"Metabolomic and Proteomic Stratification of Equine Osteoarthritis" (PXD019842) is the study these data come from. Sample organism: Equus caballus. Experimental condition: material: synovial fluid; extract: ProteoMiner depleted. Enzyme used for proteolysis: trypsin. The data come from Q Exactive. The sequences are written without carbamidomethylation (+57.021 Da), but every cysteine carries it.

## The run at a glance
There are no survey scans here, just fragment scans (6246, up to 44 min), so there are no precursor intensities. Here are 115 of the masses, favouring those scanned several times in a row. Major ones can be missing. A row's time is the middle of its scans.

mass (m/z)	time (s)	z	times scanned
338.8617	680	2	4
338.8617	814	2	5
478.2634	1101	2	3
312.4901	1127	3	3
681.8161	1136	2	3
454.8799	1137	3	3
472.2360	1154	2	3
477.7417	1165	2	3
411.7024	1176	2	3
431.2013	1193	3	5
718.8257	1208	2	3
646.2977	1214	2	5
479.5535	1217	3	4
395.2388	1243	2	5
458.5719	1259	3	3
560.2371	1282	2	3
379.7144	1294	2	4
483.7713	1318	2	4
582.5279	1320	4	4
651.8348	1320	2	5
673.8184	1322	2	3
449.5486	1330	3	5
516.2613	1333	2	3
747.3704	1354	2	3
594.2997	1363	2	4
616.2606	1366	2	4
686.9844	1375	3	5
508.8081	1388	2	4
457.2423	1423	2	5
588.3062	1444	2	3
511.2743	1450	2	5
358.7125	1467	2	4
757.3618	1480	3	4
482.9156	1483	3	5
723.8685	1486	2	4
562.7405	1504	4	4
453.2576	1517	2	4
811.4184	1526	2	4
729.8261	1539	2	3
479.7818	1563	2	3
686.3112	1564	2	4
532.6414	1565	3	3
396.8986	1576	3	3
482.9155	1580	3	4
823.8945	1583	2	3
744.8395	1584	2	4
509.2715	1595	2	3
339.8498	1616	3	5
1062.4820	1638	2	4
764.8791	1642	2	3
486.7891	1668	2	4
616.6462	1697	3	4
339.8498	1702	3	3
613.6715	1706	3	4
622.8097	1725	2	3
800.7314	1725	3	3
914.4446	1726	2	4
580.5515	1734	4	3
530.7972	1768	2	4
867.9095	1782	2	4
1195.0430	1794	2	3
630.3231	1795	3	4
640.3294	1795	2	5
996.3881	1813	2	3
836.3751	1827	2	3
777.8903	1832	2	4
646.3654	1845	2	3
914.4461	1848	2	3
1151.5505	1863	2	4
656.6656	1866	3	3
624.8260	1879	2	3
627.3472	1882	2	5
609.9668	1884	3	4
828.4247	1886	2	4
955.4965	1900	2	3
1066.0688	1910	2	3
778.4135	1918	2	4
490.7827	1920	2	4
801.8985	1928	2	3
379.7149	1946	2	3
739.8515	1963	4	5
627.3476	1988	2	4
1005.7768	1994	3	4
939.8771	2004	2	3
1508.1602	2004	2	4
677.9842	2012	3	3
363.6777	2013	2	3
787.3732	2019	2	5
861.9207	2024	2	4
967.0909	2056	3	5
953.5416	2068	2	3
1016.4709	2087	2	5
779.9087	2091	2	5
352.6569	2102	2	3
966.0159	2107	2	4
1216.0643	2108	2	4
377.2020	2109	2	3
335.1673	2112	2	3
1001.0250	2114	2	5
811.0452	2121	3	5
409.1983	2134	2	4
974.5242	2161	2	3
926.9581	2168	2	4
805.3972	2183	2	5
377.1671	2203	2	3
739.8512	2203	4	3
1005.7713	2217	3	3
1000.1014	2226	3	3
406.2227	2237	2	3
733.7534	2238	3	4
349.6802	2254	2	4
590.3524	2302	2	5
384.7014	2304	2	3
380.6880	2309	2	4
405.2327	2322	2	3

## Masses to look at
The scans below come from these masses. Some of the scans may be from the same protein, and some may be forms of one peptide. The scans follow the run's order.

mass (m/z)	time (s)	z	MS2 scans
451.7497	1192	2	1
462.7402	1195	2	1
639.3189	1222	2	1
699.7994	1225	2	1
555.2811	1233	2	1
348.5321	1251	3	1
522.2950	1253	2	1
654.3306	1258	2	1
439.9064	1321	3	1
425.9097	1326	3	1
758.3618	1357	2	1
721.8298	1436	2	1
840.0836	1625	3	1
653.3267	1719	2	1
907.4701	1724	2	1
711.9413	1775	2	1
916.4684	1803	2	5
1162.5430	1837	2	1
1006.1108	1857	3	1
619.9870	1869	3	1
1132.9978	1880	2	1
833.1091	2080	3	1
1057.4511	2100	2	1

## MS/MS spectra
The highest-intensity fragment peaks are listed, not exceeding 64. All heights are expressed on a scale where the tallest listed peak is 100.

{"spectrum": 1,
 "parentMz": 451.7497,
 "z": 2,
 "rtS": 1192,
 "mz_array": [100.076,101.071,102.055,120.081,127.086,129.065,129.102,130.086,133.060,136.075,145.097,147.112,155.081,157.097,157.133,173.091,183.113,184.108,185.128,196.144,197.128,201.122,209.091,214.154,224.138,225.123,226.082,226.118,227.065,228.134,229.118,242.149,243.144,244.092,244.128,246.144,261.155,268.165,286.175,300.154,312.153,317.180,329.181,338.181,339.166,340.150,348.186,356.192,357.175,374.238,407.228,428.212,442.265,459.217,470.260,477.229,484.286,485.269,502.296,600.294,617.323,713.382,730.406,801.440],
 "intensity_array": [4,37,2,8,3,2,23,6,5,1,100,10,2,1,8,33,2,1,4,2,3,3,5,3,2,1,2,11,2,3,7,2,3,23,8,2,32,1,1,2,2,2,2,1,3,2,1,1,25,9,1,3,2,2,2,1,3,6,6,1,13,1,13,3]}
Candidates, best first: {"TALDQINK": "firm, 99%"}
Source protein: Histidine-rich glycoprotein (hrg, A0A915VF08)
Fragment matches:
101.071: imm. Q
129.102: y1-H2O
130.086: y1-NH3
145.097: a2
147.112: y1
155.081: b2-H2O
157.133: int AL-CO
173.091: b2
185.128: int AL
201.122: int LD-CO
214.154: int QI-CO
228.134: int IN
229.118: int LD
242.149: int QI
243.144: y2-H2O
244.092: int DQ
244.128: y2-NH3
261.155: y2
268.165: b3-H2O
286.175: b3
300.154: int ALD
356.192: int QIN
357.175: int LDQ
374.238: y3
428.212: int ALDQ
470.260: int LDQI
484.286: y4-H2O
485.269: y4-NH3
502.296: y4
600.294: y5-NH3
617.323: y5
713.382: y6-NH3
730.406: y6
801.440: y7

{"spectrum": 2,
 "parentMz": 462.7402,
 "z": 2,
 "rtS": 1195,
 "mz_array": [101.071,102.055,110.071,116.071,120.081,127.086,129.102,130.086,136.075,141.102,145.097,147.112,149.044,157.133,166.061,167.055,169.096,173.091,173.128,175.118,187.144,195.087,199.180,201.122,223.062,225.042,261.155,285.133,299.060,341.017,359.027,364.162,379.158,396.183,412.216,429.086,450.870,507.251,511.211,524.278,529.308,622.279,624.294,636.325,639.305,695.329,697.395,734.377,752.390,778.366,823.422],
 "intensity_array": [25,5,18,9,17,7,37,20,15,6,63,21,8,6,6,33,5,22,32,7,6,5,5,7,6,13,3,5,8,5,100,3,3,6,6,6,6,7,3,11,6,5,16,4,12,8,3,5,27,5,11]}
Compared with scan 1, the neutral mass is about 21.98 Da heavier. Recurring here: that scan's b2, y1 and y2. Shifted by that mass: that scan's y5 to 639.305, y6 to 752.390, y7 to 823.422.
Candidates, best first: {"TALDQINK with a sodium ion in place of a proton (+21.982 Da) (unlocalised)": "good, 90%"}
Source protein: Histidine-rich glycoprotein (hrg, A0A915VF08)
Fragment matches:
101.071: imm. Q
129.102: y1-H2O
130.086: y1-NH3
145.097: a2
147.112: y1
173.091: b2
261.155: y2
379.158: int LD(+21.98)Q
412.216: y7++
622.279: y5-NH3
639.305: y5
734.377: y6-H2O
752.390: y6
778.366: b7
823.422: y7

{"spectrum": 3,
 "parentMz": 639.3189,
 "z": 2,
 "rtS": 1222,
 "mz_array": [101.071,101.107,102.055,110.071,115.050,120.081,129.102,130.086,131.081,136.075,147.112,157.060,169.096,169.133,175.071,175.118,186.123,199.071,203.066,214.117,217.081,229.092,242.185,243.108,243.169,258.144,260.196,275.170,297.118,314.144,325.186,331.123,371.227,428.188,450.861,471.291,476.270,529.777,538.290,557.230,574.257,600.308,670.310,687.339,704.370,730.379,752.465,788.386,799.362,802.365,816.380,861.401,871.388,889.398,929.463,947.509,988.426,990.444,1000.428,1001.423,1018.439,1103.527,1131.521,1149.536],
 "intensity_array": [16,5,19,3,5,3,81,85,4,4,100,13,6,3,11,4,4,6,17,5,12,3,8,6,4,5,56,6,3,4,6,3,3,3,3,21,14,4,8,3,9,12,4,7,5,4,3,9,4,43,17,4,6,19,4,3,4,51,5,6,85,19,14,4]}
Candidates, best first: {"SDQSRLDSELK": "firm, 99%"}
Source protein: Keratin, type II cytoskeletal 1 (KRT1, P04264, Homo sapiens) (or a close relative), a common contaminant
Fragment matches:
101.071: imm. Q
101.107: imm. K
102.055: imm. E
129.102: y1-H2O
130.086: y1-NH3
147.112: y1
175.071: a2
199.071: int SE-H2O
203.066: b2
217.081: int SE
242.185: y2-H2O
243.169: y2-NH3
260.196: y2
331.123: b3
371.227: y3-H2O
476.270: y4
529.777: y9-NH3++
538.290: y9++
557.230: b5-NH3
574.257: b5
670.310: b6-NH3
687.339: b6
802.365: b7
861.401: a8
871.388: b8-H2O
889.398: b8
947.509: y8
990.444: a9
1000.428: b9-H2O
1001.423: b9-H2O isotope
1018.439: b9
1103.527: a10
1131.521: b10

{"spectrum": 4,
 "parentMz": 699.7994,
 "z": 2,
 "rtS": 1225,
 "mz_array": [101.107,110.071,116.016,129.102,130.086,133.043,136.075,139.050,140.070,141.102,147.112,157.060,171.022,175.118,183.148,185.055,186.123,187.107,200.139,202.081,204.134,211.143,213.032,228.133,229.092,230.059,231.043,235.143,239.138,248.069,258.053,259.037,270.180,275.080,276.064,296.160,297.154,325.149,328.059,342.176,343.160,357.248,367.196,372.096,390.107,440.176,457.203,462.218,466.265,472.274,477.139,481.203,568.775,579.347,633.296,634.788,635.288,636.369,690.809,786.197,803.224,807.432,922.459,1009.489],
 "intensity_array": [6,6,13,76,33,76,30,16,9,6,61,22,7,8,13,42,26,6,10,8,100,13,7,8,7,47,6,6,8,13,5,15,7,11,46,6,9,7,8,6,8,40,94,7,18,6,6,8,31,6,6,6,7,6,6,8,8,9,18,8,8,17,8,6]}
Candidates, best first: {"CDNSDGNGLVYGK": "firm, 99%"}
Source protein: Integrin beta-like protein 1 (ITGBL1, A0A9L0SZM1)
Fragment matches:
101.107: imm. K
129.102: y1-H2O
130.086: y1-NH3
133.043: a1
136.075: imm. Y
147.112: y1
186.123: y2-H2O
187.107: y2-NH3
202.081: int NS
204.134: y2
229.092: int GNG
248.069: a2
258.053: b2-H2O
270.180: int GLV
276.064: b2
342.176: int GNGL
367.196: y3
372.096: b3-H2O
390.107: b3
466.265: y4
477.139: b4
579.347: y5
636.369: y6
803.224: b8-NH3
807.432: y8
922.459: y9
1009.489: y10

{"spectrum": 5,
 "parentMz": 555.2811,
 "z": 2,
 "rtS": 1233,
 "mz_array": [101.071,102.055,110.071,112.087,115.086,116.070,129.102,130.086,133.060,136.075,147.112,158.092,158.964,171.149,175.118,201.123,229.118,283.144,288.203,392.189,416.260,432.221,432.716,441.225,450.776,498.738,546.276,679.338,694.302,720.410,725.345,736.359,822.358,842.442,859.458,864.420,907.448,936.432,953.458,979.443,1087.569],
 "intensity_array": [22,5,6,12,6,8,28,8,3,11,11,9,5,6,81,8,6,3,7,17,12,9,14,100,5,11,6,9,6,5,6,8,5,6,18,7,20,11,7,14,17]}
Candidates, best first: {"IDQSVEQLR plus a sodium ion in place of a proton (+21.982 Da), site not determined": "good, 90%"}
Source protein: Apolipoprotein A-IV (APOA4, A0A5F5PEE6)
Fragment matches:
101.071: imm. Q
102.055: imm. E
112.087: imm. R-NH3
158.092: y1-NH3
175.118: y1
288.203: y2
416.260: y3
498.738: y8++
546.276: precursor-H2O++
694.302: b6
822.358: b7
842.442: y7-NH3
859.458: y7
979.443: y8-NH3

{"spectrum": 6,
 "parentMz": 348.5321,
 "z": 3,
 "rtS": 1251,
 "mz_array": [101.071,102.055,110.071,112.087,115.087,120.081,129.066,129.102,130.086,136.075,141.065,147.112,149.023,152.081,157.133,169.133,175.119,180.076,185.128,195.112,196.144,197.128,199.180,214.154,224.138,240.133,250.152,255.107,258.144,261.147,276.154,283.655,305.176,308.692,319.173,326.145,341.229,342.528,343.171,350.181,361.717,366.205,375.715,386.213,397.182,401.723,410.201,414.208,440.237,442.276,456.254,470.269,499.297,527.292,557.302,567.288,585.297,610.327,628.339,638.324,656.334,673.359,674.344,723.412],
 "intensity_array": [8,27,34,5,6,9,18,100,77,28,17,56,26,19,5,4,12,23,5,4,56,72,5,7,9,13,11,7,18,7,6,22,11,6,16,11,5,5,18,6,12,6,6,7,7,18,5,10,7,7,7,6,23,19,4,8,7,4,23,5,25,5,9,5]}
Candidates, best first: {"QLADRALEK": "firm, 99%"}
Source protein: Histidine-rich glycoprotein (hrg, A0A915VF08)
Fragment matches:
101.071: a1
102.055: imm. E
112.087: imm. R-NH3
129.102: y1-H2O
130.086: y1-NH3
147.112: y1
214.154: a2
224.138: b2-H2O
258.144: y2-H2O
276.154: y2
283.655: b5-H2O++
308.692: y5++
319.173: b6-H2O++
341.229: int RAL
342.528: precursor-H2O+++
343.171: int ADR
366.205: y6++
375.715: b7-H2O++
401.723: y7++
410.201: b4-H2O
414.208: int ADRA
440.237: b8-H2O++
456.254: int LADR
470.269: int RALE
567.288: b5-NH3
638.324: b6-NH3

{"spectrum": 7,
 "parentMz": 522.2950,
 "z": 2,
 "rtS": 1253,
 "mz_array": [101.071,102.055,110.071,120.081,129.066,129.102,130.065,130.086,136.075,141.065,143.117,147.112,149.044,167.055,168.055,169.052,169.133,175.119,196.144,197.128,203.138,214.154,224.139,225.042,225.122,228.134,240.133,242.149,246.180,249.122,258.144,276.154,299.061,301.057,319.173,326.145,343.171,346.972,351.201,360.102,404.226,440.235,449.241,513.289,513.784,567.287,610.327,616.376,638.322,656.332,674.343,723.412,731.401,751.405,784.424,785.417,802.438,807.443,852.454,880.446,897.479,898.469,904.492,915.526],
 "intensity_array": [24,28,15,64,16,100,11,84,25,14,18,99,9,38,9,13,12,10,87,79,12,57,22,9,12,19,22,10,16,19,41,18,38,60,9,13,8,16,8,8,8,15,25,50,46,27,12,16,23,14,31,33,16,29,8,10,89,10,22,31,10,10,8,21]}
Candidates, best first: {"QLADRALEK": "firm, 99%"}
Source protein: Histidine-rich glycoprotein (hrg, A0A915VF08)
Fragment matches:
101.071: a1
102.055: imm. E
129.102: y1-H2O
130.086: y1-NH3
147.112: y1
214.154: a2
224.139: b2-H2O
225.122: b2-NH3
242.149: b2
258.144: y2-H2O
276.154: y2
319.173: b6-H2O++
343.171: int ADR
440.235: b8-H2O++
449.241: b8++
513.289: precursor-H2O++
513.784: precursor-NH3++
567.287: b5-NH3
616.376: y5
638.322: b6-NH3
731.401: y6
751.405: b7-NH3
784.424: y7-H2O
785.417: y7-NH3
802.438: y7
880.446: b8-NH3
897.479: b8
915.526: y8

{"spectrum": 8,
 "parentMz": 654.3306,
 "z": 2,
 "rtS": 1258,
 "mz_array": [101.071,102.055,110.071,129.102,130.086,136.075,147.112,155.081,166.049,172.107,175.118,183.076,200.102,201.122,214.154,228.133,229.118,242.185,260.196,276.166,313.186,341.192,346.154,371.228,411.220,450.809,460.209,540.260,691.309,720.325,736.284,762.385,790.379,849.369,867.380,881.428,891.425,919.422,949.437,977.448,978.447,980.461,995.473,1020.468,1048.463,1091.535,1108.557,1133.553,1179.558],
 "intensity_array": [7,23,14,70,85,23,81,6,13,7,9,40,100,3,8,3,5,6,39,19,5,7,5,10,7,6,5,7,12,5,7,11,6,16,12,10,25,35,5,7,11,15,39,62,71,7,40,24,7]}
Candidates, best first: {"AQINQNVEELK with a sodium ion in place of a proton (+21.982 Da); the site is not settled": "good, 90%"}
Source protein: Apolipoprotein A-IV (APOA4, A0A5F5PEE6)
Fragment matches:
101.071: imm. Q
102.055: imm. E
129.102: y1-H2O
130.086: y1-NH3
147.112: y1
172.107: a2
183.076: b2-NH3
200.102: b2
201.122: int VE-CO
228.133: int IN
229.118: int VE
242.185: y2-H2O
260.196: y2
313.186: b3
411.220: y3
540.260: y4
881.428: y7
978.447: y8-NH3
995.473: y8
1020.468: a9
1048.463: b9
1091.535: y9-NH3
1108.557: y9

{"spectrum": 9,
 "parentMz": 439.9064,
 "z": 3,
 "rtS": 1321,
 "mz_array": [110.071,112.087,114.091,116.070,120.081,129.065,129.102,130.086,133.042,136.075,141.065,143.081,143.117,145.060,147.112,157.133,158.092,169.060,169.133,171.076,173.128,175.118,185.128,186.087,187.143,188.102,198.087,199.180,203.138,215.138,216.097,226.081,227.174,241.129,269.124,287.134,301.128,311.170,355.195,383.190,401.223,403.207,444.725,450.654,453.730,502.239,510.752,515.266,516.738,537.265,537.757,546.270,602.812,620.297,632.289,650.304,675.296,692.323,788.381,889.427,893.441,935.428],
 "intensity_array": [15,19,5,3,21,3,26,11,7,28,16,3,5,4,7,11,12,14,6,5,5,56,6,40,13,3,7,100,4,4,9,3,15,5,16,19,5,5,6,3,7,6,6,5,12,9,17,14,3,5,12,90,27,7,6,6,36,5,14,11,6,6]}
Candidates, best first: {"LIANTLCNSRR": "firm, 99%"}
Source protein: Factor VII-activating protease (HABP2, A0A5F5PJC3)
Fragment matches:
112.087: imm. R-NH3
133.042: imm. C(cam)
157.133: int IA-CO
158.092: y1-NH3
175.118: y1
185.128: int IA
186.087: int AN
187.143: int TL-CO
188.102: int NT-CO
198.087: int NT-H2O
199.180: a2
215.138: int TL
216.097: int NT
227.174: b2
269.124: int ANT-H2O
287.134: int ANT
401.223: y3-NH3
403.207: y6++
444.725: y7-H2O++
453.730: y7++
502.239: y8-NH3++
510.752: y8++
515.266: y4-NH3
537.265: y9-H2O++
537.757: y9-NH3++
546.270: y9++
602.812: y10++
675.296: y5-NH3
692.323: y5
788.381: y6-NH3
889.427: y7-NH3

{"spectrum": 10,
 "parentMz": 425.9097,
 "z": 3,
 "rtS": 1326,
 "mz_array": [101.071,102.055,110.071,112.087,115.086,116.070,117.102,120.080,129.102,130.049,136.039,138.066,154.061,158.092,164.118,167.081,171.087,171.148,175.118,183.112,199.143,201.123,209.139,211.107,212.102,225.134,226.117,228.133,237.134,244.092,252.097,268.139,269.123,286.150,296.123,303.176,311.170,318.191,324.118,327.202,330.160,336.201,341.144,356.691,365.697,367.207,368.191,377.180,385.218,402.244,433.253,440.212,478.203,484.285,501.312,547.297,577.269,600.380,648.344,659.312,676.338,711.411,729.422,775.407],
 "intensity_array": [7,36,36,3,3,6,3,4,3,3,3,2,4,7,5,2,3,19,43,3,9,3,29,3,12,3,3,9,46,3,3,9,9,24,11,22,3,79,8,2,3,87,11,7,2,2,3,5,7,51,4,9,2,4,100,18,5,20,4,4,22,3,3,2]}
Candidates, best first: {"HVVPNEVVVQR": "firm, 99%"}
Source protein: Gelsolin (GSN, Q28372)
Fragment matches:
101.071: imm. Q
102.055: imm. E
110.071: imm. H
112.087: imm. R-NH3
158.092: y1-NH3
171.148: int VV-CO
175.118: y1
199.143: int VV
209.139: a2
212.102: int PN
228.133: int VQ
237.134: b2
244.092: int NE
286.150: y2-NH3
303.176: y2
311.170: int VPN
318.191: b3-H2O
327.202: int VVQ
330.160: b6-NH3++
336.201: b3
341.144: int PNE
385.218: y3-NH3
402.244: y3
433.253: b4
440.212: int VPNE
484.285: y4-NH3
501.312: y4
547.297: b5
600.380: y5
648.344: a6
659.312: b6-NH3
676.338: b6
711.411: y6-H2O
729.422: y6
775.407: b7

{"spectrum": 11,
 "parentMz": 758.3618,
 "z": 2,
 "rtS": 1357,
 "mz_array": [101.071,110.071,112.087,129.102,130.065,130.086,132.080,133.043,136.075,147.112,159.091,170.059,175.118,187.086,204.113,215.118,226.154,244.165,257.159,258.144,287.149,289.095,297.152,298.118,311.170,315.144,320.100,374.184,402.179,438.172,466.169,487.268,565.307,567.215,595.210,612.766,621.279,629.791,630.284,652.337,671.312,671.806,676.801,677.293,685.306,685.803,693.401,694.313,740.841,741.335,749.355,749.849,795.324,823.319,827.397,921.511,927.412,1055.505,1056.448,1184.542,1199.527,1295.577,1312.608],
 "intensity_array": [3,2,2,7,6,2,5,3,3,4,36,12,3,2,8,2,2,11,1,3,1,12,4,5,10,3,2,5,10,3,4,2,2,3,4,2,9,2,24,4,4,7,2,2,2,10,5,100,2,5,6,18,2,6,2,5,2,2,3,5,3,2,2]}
Candidates, best first: {"WQEEVEVYRQK and a sodium ion in place of a proton (+21.982 Da), position not fixed by the fragments": "good, 90%"}
Source protein: Apolipoprotein A-I (APOA1, A0A9L0RR06)
Fragment matches:
101.071: imm. Q
112.087: imm. R-NH3
129.102: y1-H2O
130.086: y1-NH3
136.075: imm. Y
147.112: y1
159.091: imm. W
257.159: y2-H2O
258.144: y2-NH3
287.149: a2
298.118: b2-NH3
315.144: b2
438.172: a3
466.169: b3
567.215: a4
595.210: b4
612.766: b9-NH3++
621.279: b9++
676.801: b10-NH3++
685.306: b10++
693.401: y5
749.355: precursor-H2O++
749.849: precursor-NH3++
795.324: a6
823.319: b6
921.511: y7
1184.542: y9-NH3
1312.608: y10-NH3

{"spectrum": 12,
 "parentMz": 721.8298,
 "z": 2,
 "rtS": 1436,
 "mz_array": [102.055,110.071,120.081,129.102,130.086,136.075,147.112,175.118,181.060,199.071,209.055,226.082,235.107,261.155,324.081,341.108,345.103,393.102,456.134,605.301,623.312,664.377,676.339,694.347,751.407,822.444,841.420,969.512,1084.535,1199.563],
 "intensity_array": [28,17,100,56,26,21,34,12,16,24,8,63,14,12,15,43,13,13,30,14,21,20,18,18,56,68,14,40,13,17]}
Candidates, best first: {"ENDDFASFRVDK": "firm, 99%"}
Source protein: Histidine-rich glycoprotein (hrg, A0A915VF08)
Fragment matches:
102.055: a1
120.081: imm. F
129.102: y1-H2O
130.086: y1-NH3
147.112: y1
226.082: b2-H2O
235.107: int SF
341.108: b3-H2O
345.103: int NDD
456.134: b4-H2O
664.377: y5
751.407: y6
822.444: y7
969.512: y8
1084.535: y9
1199.563: y10

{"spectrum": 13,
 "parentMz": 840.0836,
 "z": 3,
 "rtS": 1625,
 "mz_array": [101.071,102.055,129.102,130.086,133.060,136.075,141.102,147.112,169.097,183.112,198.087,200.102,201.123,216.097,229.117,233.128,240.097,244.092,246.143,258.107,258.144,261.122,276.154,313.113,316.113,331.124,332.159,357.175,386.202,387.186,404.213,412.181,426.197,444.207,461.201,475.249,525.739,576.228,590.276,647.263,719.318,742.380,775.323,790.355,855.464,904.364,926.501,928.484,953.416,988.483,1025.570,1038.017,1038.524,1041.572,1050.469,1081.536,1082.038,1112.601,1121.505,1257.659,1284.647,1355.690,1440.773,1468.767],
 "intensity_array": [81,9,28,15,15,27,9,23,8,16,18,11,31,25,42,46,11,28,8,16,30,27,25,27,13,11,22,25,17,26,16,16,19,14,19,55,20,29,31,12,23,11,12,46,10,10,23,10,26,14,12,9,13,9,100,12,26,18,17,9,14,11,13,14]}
Candidates, best first: {"IDQSVEQLRSQLAPYAEDAQEK": "firm, 99%"}
Source protein: Apolipoprotein A-IV (APOA4, A0A5F5PEE6)
Fragment matches:
101.071: imm. Q
102.055: imm. E
129.102: y1-H2O
130.086: y1-NH3
136.075: imm. Y
141.102: int AP-CO
147.112: y1
169.097: int AP
198.087: int QS-H2O
200.102: int AQ
201.123: a2
216.097: int QS
229.117: b2
233.128: int PY-CO
240.097: int EQ-H2O
244.092: int DQ
258.107: int EQ
258.144: y2-H2O
261.122: int PY
276.154: y2
313.113: int DQS-H2O
316.113: int AED
331.124: int DQS
332.159: int APY
357.175: b3
386.202: y3-H2O
387.186: y3-NH3
404.213: y3
426.197: b4-H2O
444.207: b4
461.201: int PYAE
475.249: y4
525.739: y9++
576.228: int PYAED
590.276: y5
647.263: int PYAEDA
719.318: y6
790.355: y7
953.416: y8
988.483: y17++
1038.017: y18++
1038.524: y18++ isotope
1050.469: y9
1081.536: y19++
1082.038: y19++ isotope
1121.505: y10
1284.647: b11
1440.773: a13
1468.767: b13

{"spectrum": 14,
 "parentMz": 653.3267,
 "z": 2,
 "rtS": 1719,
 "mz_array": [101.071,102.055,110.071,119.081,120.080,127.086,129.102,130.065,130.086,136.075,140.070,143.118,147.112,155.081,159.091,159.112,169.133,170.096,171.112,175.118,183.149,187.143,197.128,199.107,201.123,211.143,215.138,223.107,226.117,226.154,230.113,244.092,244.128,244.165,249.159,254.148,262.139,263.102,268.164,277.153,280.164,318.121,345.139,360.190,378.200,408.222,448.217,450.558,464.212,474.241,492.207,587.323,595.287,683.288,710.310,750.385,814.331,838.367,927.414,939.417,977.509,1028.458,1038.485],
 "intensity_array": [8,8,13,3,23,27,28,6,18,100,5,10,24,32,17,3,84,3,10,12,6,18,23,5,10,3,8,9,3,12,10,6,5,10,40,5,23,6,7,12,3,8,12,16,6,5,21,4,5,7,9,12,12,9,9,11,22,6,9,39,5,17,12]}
Candidates, best first: {"LGPVTQDFWDK": "firm, 99%"}
Source protein: Apolipoprotein A-I (APOA1, A0A9L0RR06)
Fragment matches:
101.071: imm. Q
120.080: imm. F
129.102: y1-H2O
130.086: y1-NH3
143.118: a2
147.112: y1
159.091: imm. W
171.112: b2
244.128: y2-H2O
254.148: int GPV
262.139: y2
268.164: b3
345.139: int TQD
448.217: y3
492.207: int TQDF
595.287: y4
710.310: y5
838.367: y6
939.417: y7
1038.485: y8

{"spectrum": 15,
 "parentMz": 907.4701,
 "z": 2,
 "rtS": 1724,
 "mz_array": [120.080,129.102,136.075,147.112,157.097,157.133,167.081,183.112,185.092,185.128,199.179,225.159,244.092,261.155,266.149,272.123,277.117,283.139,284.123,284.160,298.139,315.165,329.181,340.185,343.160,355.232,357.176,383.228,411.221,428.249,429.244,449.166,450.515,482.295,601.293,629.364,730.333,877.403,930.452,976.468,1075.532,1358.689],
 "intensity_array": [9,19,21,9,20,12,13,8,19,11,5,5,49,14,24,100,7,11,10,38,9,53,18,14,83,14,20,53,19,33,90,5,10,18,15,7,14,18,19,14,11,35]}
Candidates, best first: {"VGDAIPSVVVFEGDPANK": "firm, 99%"}
Source protein: Peroxiredoxin-5 (A0A9L0T6K3)
Fragment matches:
120.080: imm. F
129.102: a2
147.112: y1
157.097: b2
157.133: int AI-CO
167.081: int PS-H2O
185.092: int PS
185.128: int AI
244.092: int GDA
261.155: y2
266.149: int PSV-H2O
272.123: b3
277.117: int FE
283.139: int PAN
284.123: int DPA
284.160: int PSV
315.165: y3-NH3
343.160: b4
357.176: int GDAI
383.228: int PSVV
429.244: y4
449.166: int FEGD
482.295: int PSVVV
601.293: y6
629.364: int PSVVVF
730.333: y7
877.403: y8
976.468: y9
1075.532: y10
1358.689: y13

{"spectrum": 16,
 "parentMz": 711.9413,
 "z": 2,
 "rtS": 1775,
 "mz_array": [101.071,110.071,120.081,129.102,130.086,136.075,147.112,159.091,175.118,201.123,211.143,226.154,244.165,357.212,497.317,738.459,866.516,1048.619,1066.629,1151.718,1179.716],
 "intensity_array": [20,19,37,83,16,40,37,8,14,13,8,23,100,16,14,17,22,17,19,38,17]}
Candidates, best first: {"NRLLLQQISLPK": "firm, 99%"}
Source protein: Alpha-2-macroglobulin (A2M, F6RI47)
Fragment matches:
101.071: imm. Q
129.102: y1-H2O
130.086: y1-NH3
147.112: y1
201.123: int IS
211.143: int LP
226.154: y2-H2O
244.165: y2
497.317: b4
738.459: b6
866.516: b7
1048.619: b9-H2O
1066.629: b9
1151.718: a10
1179.716: b10

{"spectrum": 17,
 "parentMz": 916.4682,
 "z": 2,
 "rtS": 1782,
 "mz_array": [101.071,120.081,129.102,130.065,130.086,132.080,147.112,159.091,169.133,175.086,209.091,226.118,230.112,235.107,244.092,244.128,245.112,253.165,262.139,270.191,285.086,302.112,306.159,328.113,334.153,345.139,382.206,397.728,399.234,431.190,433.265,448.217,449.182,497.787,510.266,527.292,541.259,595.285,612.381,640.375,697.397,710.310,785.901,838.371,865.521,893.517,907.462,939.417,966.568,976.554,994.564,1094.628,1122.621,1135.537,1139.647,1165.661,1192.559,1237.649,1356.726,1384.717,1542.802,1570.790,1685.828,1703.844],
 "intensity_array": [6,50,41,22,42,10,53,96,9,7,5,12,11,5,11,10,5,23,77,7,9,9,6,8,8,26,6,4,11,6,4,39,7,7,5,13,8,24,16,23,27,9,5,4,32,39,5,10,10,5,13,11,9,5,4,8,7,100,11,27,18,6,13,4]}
Compared with scan 14, this peptide measures about 526.28 Da heavier. The peaks in common include scan 14's y1, y2, y3, y4, y5, y6 and y7. Shifted by that mass: that scan's b2 to 697.397 (b6 here).
Candidates, best first: {"LREQLGPVTQDFWDK": "firm, 99%"}
Source protein: Apolipoprotein A-I (APOA1, A0A9L0RR06)
Fragment matches:
101.071: imm. Q
120.081: imm. F
129.102: y1-H2O
130.086: y1-NH3
147.112: y1
159.091: imm. W
230.112: int TQ
244.092: int QD
244.128: y2-H2O
245.112: y2-NH3
253.165: b2-NH3
262.139: y2
270.191: b2
302.112: int WD
306.159: int FW-CO
334.153: int FW
345.139: int TQD
382.206: b3-NH3
397.728: b7++
399.234: b3
431.190: y3-NH3
448.217: y3
449.182: int DFW
497.787: b9++
510.266: b4-NH3
527.292: b4
541.259: int PVTQD
595.285: y4
612.381: a5
640.375: b5
697.397: b6
710.310: y5
785.901: b13++
838.371: y6
865.521: a8
893.517: b8
907.462: precursor-H2O++
939.417: y7
966.568: a9
976.554: b9-H2O
994.564: b9
1094.628: a10
1122.621: b10
1135.537: y9
1192.559: y10
1237.649: b11
1356.726: a12
1384.717: b12
1542.802: a13
1570.790: b13
1685.828: b14

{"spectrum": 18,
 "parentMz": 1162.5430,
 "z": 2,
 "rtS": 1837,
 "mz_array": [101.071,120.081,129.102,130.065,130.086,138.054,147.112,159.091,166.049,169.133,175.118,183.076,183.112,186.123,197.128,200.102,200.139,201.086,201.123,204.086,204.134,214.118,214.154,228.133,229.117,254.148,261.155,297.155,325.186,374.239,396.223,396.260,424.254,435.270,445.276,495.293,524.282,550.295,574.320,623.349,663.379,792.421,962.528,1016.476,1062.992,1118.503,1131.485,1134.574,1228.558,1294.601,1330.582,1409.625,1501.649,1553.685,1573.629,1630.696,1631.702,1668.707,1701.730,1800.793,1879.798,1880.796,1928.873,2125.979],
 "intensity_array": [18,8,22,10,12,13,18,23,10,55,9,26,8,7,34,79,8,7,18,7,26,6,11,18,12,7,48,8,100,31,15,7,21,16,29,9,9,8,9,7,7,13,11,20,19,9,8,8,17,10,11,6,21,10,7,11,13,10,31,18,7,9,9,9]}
Candidates, best first: {"AQPVQVAEGSEPDSFWEALGGK with a sodium ion in place of a proton (+21.982 Da); the site is not settled": "good, 90%"}
Source protein: Gelsolin (GSN, Q28372)
Fragment matches:
101.071: imm. Q
120.081: imm. F
129.102: y1-H2O
130.086: y1-NH3
147.112: y1
159.091: imm. W
169.133: int PV-CO
183.076: b2-NH3
186.123: y2-H2O
197.128: int PV
200.102: b2
200.139: int VQ-CO
201.086: int AE
204.134: y2
228.133: int VQ
261.155: y3
297.155: b3
325.186: int QPV
374.239: y4
396.223: b4
424.254: int PVQV
445.276: y5
495.293: int PVQVA
524.282: b5
574.320: y6
623.349: b6
1062.992: y20++
1118.503: b11
1330.582: b13
1501.649: y14
1630.696: y15
1631.702: y15 isotope
1701.730: y16
1800.793: y17
1879.798: b17
1880.796: b17 isotope
1928.873: y18

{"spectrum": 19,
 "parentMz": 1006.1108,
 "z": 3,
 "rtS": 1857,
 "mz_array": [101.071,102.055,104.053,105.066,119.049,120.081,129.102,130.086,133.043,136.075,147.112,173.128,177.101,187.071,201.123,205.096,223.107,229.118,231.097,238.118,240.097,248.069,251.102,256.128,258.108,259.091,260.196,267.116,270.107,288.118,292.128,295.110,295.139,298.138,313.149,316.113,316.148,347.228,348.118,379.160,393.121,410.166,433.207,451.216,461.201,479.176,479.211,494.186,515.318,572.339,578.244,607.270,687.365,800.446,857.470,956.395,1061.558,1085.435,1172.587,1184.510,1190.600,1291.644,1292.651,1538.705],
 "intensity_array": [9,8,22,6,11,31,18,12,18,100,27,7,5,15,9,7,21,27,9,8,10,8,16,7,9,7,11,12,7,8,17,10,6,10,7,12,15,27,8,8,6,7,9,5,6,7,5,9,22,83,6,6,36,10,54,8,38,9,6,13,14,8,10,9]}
Candidates, best first: {"LDSYQYGEEVMYSCTEGFGIDGPASIK": "firm, 99%"}
Source protein: Complement factor H (CFH, F7E3H8)
Fragment matches:
101.071: imm. Q
102.055: imm. E
104.053: imm. M
120.081: imm. F
129.102: y1-H2O
130.086: y1-NH3
133.043: imm. C(cam)
136.075: imm. Y
147.112: y1
177.101: int GF-CO
187.071: int GE
201.123: a2
205.096: int GF
223.107: int SY-CO
229.118: b2
231.097: int TE
238.118: int PAS-H2O
248.069: int SC
251.102: int SY
256.128: int PAS
259.091: int EE
260.196: y2
267.116: int MY-CO
270.107: int DGP
288.118: int TEG
292.128: int YQ
295.110: int MY
298.138: b3-H2O
313.149: int GPAS
316.113: int GEE
316.148: b3
347.228: y3
379.160: int SYQ
433.207: int FGID
451.216: a4
461.201: b4-H2O
479.176: int YGEE
479.211: b4
494.186: int DSYQ
515.318: y5
572.339: y6
607.270: b5
687.365: y7
800.446: y8
857.470: y9
956.395: b8
1061.558: y11
1085.435: b9
1172.587: y12-H2O
1184.510: b10
1190.600: y12
1291.644: y13
1292.651: y13 isotope
1538.705: y15

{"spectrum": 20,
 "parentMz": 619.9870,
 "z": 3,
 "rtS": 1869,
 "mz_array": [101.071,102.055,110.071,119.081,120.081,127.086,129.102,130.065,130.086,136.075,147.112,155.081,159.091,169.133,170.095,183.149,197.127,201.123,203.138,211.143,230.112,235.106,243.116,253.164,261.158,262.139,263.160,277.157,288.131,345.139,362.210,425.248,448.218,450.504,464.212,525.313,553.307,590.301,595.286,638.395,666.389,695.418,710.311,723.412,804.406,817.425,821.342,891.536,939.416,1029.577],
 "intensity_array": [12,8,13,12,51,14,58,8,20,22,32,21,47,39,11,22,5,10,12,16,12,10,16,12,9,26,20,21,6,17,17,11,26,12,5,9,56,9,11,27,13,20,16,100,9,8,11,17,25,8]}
Compared with scan 17, this peptide measures about 26.02 Da heavier. Recurring here: that scan's y1, y2, y3, y4, y5 and y7. Moved by the same mass: scan 17's b3 to 425.248, b4 to 553.307, b5 to 666.389, b6 to 723.412.
Candidates, best first: {"(+26.02)-LREQLGPVTQDFWDK": "good, 85%", "something else": "speculative, 15%"}
Source protein: Apolipoprotein A-I (APOA1, A0A9L0RR06)
Fragment matches:
101.071: imm. Q
102.055: imm. E
120.081: imm. F
127.086: int GP-CO
129.102: y1-H2O
130.086: y1-NH3
147.112: y1
155.081: int GP
159.091: imm. W
169.133: int PV-CO
197.127: int PV
201.123: int VT
230.112: int TQ
262.139: y2
277.157: b4++
345.139: int TQD
362.210: b6++
425.248: b3
448.218: y3
525.313: a4
553.307: b4
595.286: y4
638.395: a5
666.389: b5
695.418: a6
710.311: y5
723.412: b6
821.342: y6-NH3
939.416: y7

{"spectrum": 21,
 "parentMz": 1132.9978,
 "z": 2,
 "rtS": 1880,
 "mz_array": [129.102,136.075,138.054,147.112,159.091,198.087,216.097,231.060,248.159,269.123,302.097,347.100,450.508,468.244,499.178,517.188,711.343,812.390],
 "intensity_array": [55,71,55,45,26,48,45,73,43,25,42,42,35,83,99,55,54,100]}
Candidates, best first: {"DDANTIYTNCWVTGWGYTK": "good, 90%"}
Source protein: Kallikrein B1 (KLKB1, A0A9L0S4R5)
Fragment matches:
129.102: y1-H2O
136.075: imm. Y
147.112: y1
159.091: imm. W
198.087: int NT-H2O
216.097: int NT
231.060: b2
248.159: y2
302.097: b3
468.244: y4
499.178: b5-H2O
517.188: b5
711.343: y6
812.390: y7

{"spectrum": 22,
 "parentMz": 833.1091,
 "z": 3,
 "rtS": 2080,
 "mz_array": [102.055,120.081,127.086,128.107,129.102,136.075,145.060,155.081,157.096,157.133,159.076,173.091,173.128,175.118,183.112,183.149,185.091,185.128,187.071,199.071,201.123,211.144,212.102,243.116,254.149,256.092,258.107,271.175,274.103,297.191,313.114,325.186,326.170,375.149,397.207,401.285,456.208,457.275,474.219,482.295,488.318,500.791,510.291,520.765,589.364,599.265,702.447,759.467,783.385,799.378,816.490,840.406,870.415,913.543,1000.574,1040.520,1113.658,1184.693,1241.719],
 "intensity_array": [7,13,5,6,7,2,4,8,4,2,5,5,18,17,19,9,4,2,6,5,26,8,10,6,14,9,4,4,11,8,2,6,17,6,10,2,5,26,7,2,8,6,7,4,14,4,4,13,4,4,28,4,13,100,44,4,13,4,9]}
Candidates, best first: {"VTASDPLDALGSEGALSPGGLTSLLR": "firm, 99%"}
Source protein: C4a anaphylatoxin (LOC100059239, A0A9L0R7H5)
Fragment matches:
102.055: imm. E
127.086: int PG-CO
145.060: int GS
155.081: int PG
157.096: int SP-CO
157.133: int AL-CO
159.076: int AS
173.091: int TA
173.128: a2
175.118: y1
183.112: b2-H2O
183.149: int PL-CO
185.091: int SP
185.128: int AL
187.071: int DA
201.123: b2
211.144: int PL
212.102: int PGG
254.149: b3-H2O
256.092: int ASD-H2O
258.107: int EGA
271.175: y2-NH3
274.103: int ASD
325.186: int PGGL
326.170: int DPL
375.149: int TASD
397.207: int PLDA
401.285: y3
456.208: b5-H2O
457.275: y9++
474.219: b5
488.318: y4
500.791: y10++
510.291: int PLDAL
589.364: y5
702.447: y6
759.467: y7
799.378: b8
816.490: y8
870.415: b9
913.543: y9
1000.574: y10
1040.520: b11
1113.658: y11
1184.693: y12
1241.719: y13

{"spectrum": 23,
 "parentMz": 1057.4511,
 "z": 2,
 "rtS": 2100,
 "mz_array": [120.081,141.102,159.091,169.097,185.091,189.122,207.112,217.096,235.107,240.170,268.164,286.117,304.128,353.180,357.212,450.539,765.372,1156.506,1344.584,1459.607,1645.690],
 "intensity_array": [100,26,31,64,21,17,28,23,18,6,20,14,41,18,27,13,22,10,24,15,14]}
Candidates, best first: {"FSSFWDSTFEDTTPSPAVA with a sodium ion in place of a proton (+21.982 Da) (unlocalised)": "tentative, 40%", "something else": "tentative, 60%"}
Source protein: Apolipoprotein C-III (APOC3, P0DN28), if the peptide is right
Fragment matches:
120.081: imm. F
141.102: int PA-CO
159.091: imm. W
169.097: int PA
185.091: int PS
189.122: y2
207.112: a2
217.096: b2-H2O
235.107: b2
268.164: int PAV
304.128: b3-H2O
353.180: int PSPA
357.212: y4
1156.506: y11
1344.584: y13
1459.607: y14
1645.690: y15

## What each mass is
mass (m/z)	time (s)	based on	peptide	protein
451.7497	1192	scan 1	TALDQINK	hrg
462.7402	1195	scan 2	TALDQINK with a sodium ion in place of a proton (+21.982 Da); the site is not settled	hrg
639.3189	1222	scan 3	SDQSRLDSELK	KRT1 of Homo sapiens (or a close relative), a contaminant
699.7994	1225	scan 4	CDNSDGNGLVYGK	ITGBL1
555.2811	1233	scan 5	IDQSVEQLR, carrying a sodium ion in place of a proton (+21.982 Da) at an undetermined site	APOA4
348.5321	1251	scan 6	QLADRALEK	hrg
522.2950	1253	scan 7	QLADRALEK	hrg
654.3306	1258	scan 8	AQINQNVEELK + a sodium ion in place of a proton (+21.982 Da) (site open)	APOA4
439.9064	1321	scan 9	LIANTLCNSRR	HABP2
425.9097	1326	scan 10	HVVPNEVVVQR	GSN
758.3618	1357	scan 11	WQEEVEVYRQK plus a sodium ion in place of a proton (+21.982 Da), site not determined	APOA1
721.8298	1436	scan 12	ENDDFASFRVDK	hrg
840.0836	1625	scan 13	IDQSVEQLRSQLAPYAEDAQEK	APOA4
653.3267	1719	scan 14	LGPVTQDFWDK	APOA1
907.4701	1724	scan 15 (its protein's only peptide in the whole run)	VGDAIPSVVVFEGDPANK	Peroxiredoxin-5 (A0A9L0T6K3) (rests on one peptide)
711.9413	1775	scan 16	NRLLLQQISLPK	A2M
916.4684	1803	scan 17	LREQLGPVTQDFWDK	APOA1
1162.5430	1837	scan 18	AQPVQVAEGSEPDSFWEALGGK + a sodium ion in place of a proton (+21.982 Da) (site open)	GSN
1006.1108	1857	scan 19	LDSYQYGEEVMYSCTEGFGIDGPASIK	CFH
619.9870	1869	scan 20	(+26.02)-LREQLGPVTQDFWDK	APOA1
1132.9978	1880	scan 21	DDANTIYTNCWVTGWGYTK	KLKB1
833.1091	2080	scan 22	VTASDPLDALGSEGALSPGGLTSLLR	C4a anaphylatoxin (A0A9L0R7H5)
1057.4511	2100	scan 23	FSSFWDSTFEDTTPSPAVA plus a sodium ion in place of a proton (+21.982 Da), site not determined (only a guess)	APOC3, if the peptide is right

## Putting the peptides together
- Scans 1, 2, 6, 7 and 12: 3 peptides of Histidine-rich glycoprotein (hrg, A0A915VF08). These scans cover residues 36-43, 159-167 and 171-182 of its 509 residues.
- Scans 5, 8 and 13: 3 peptides of Apolipoprotein A-IV (APOA4, A0A5F5PEE6). These scans cover residues 188-198 and 212-233 of its 381 residues.
- Scans 10 and 18: 2 peptides of Gelsolin (GSN, Q28372). These scans cover residues 127-137 and 576-597 of its 731 residues.
- Scans 11, 14, 17 and 20: 3 peptides of Apolipoprotein A-I (APOA1, A0A9L0RR06). These scans cover residues 83-97 and 131-141 of its 251 residues.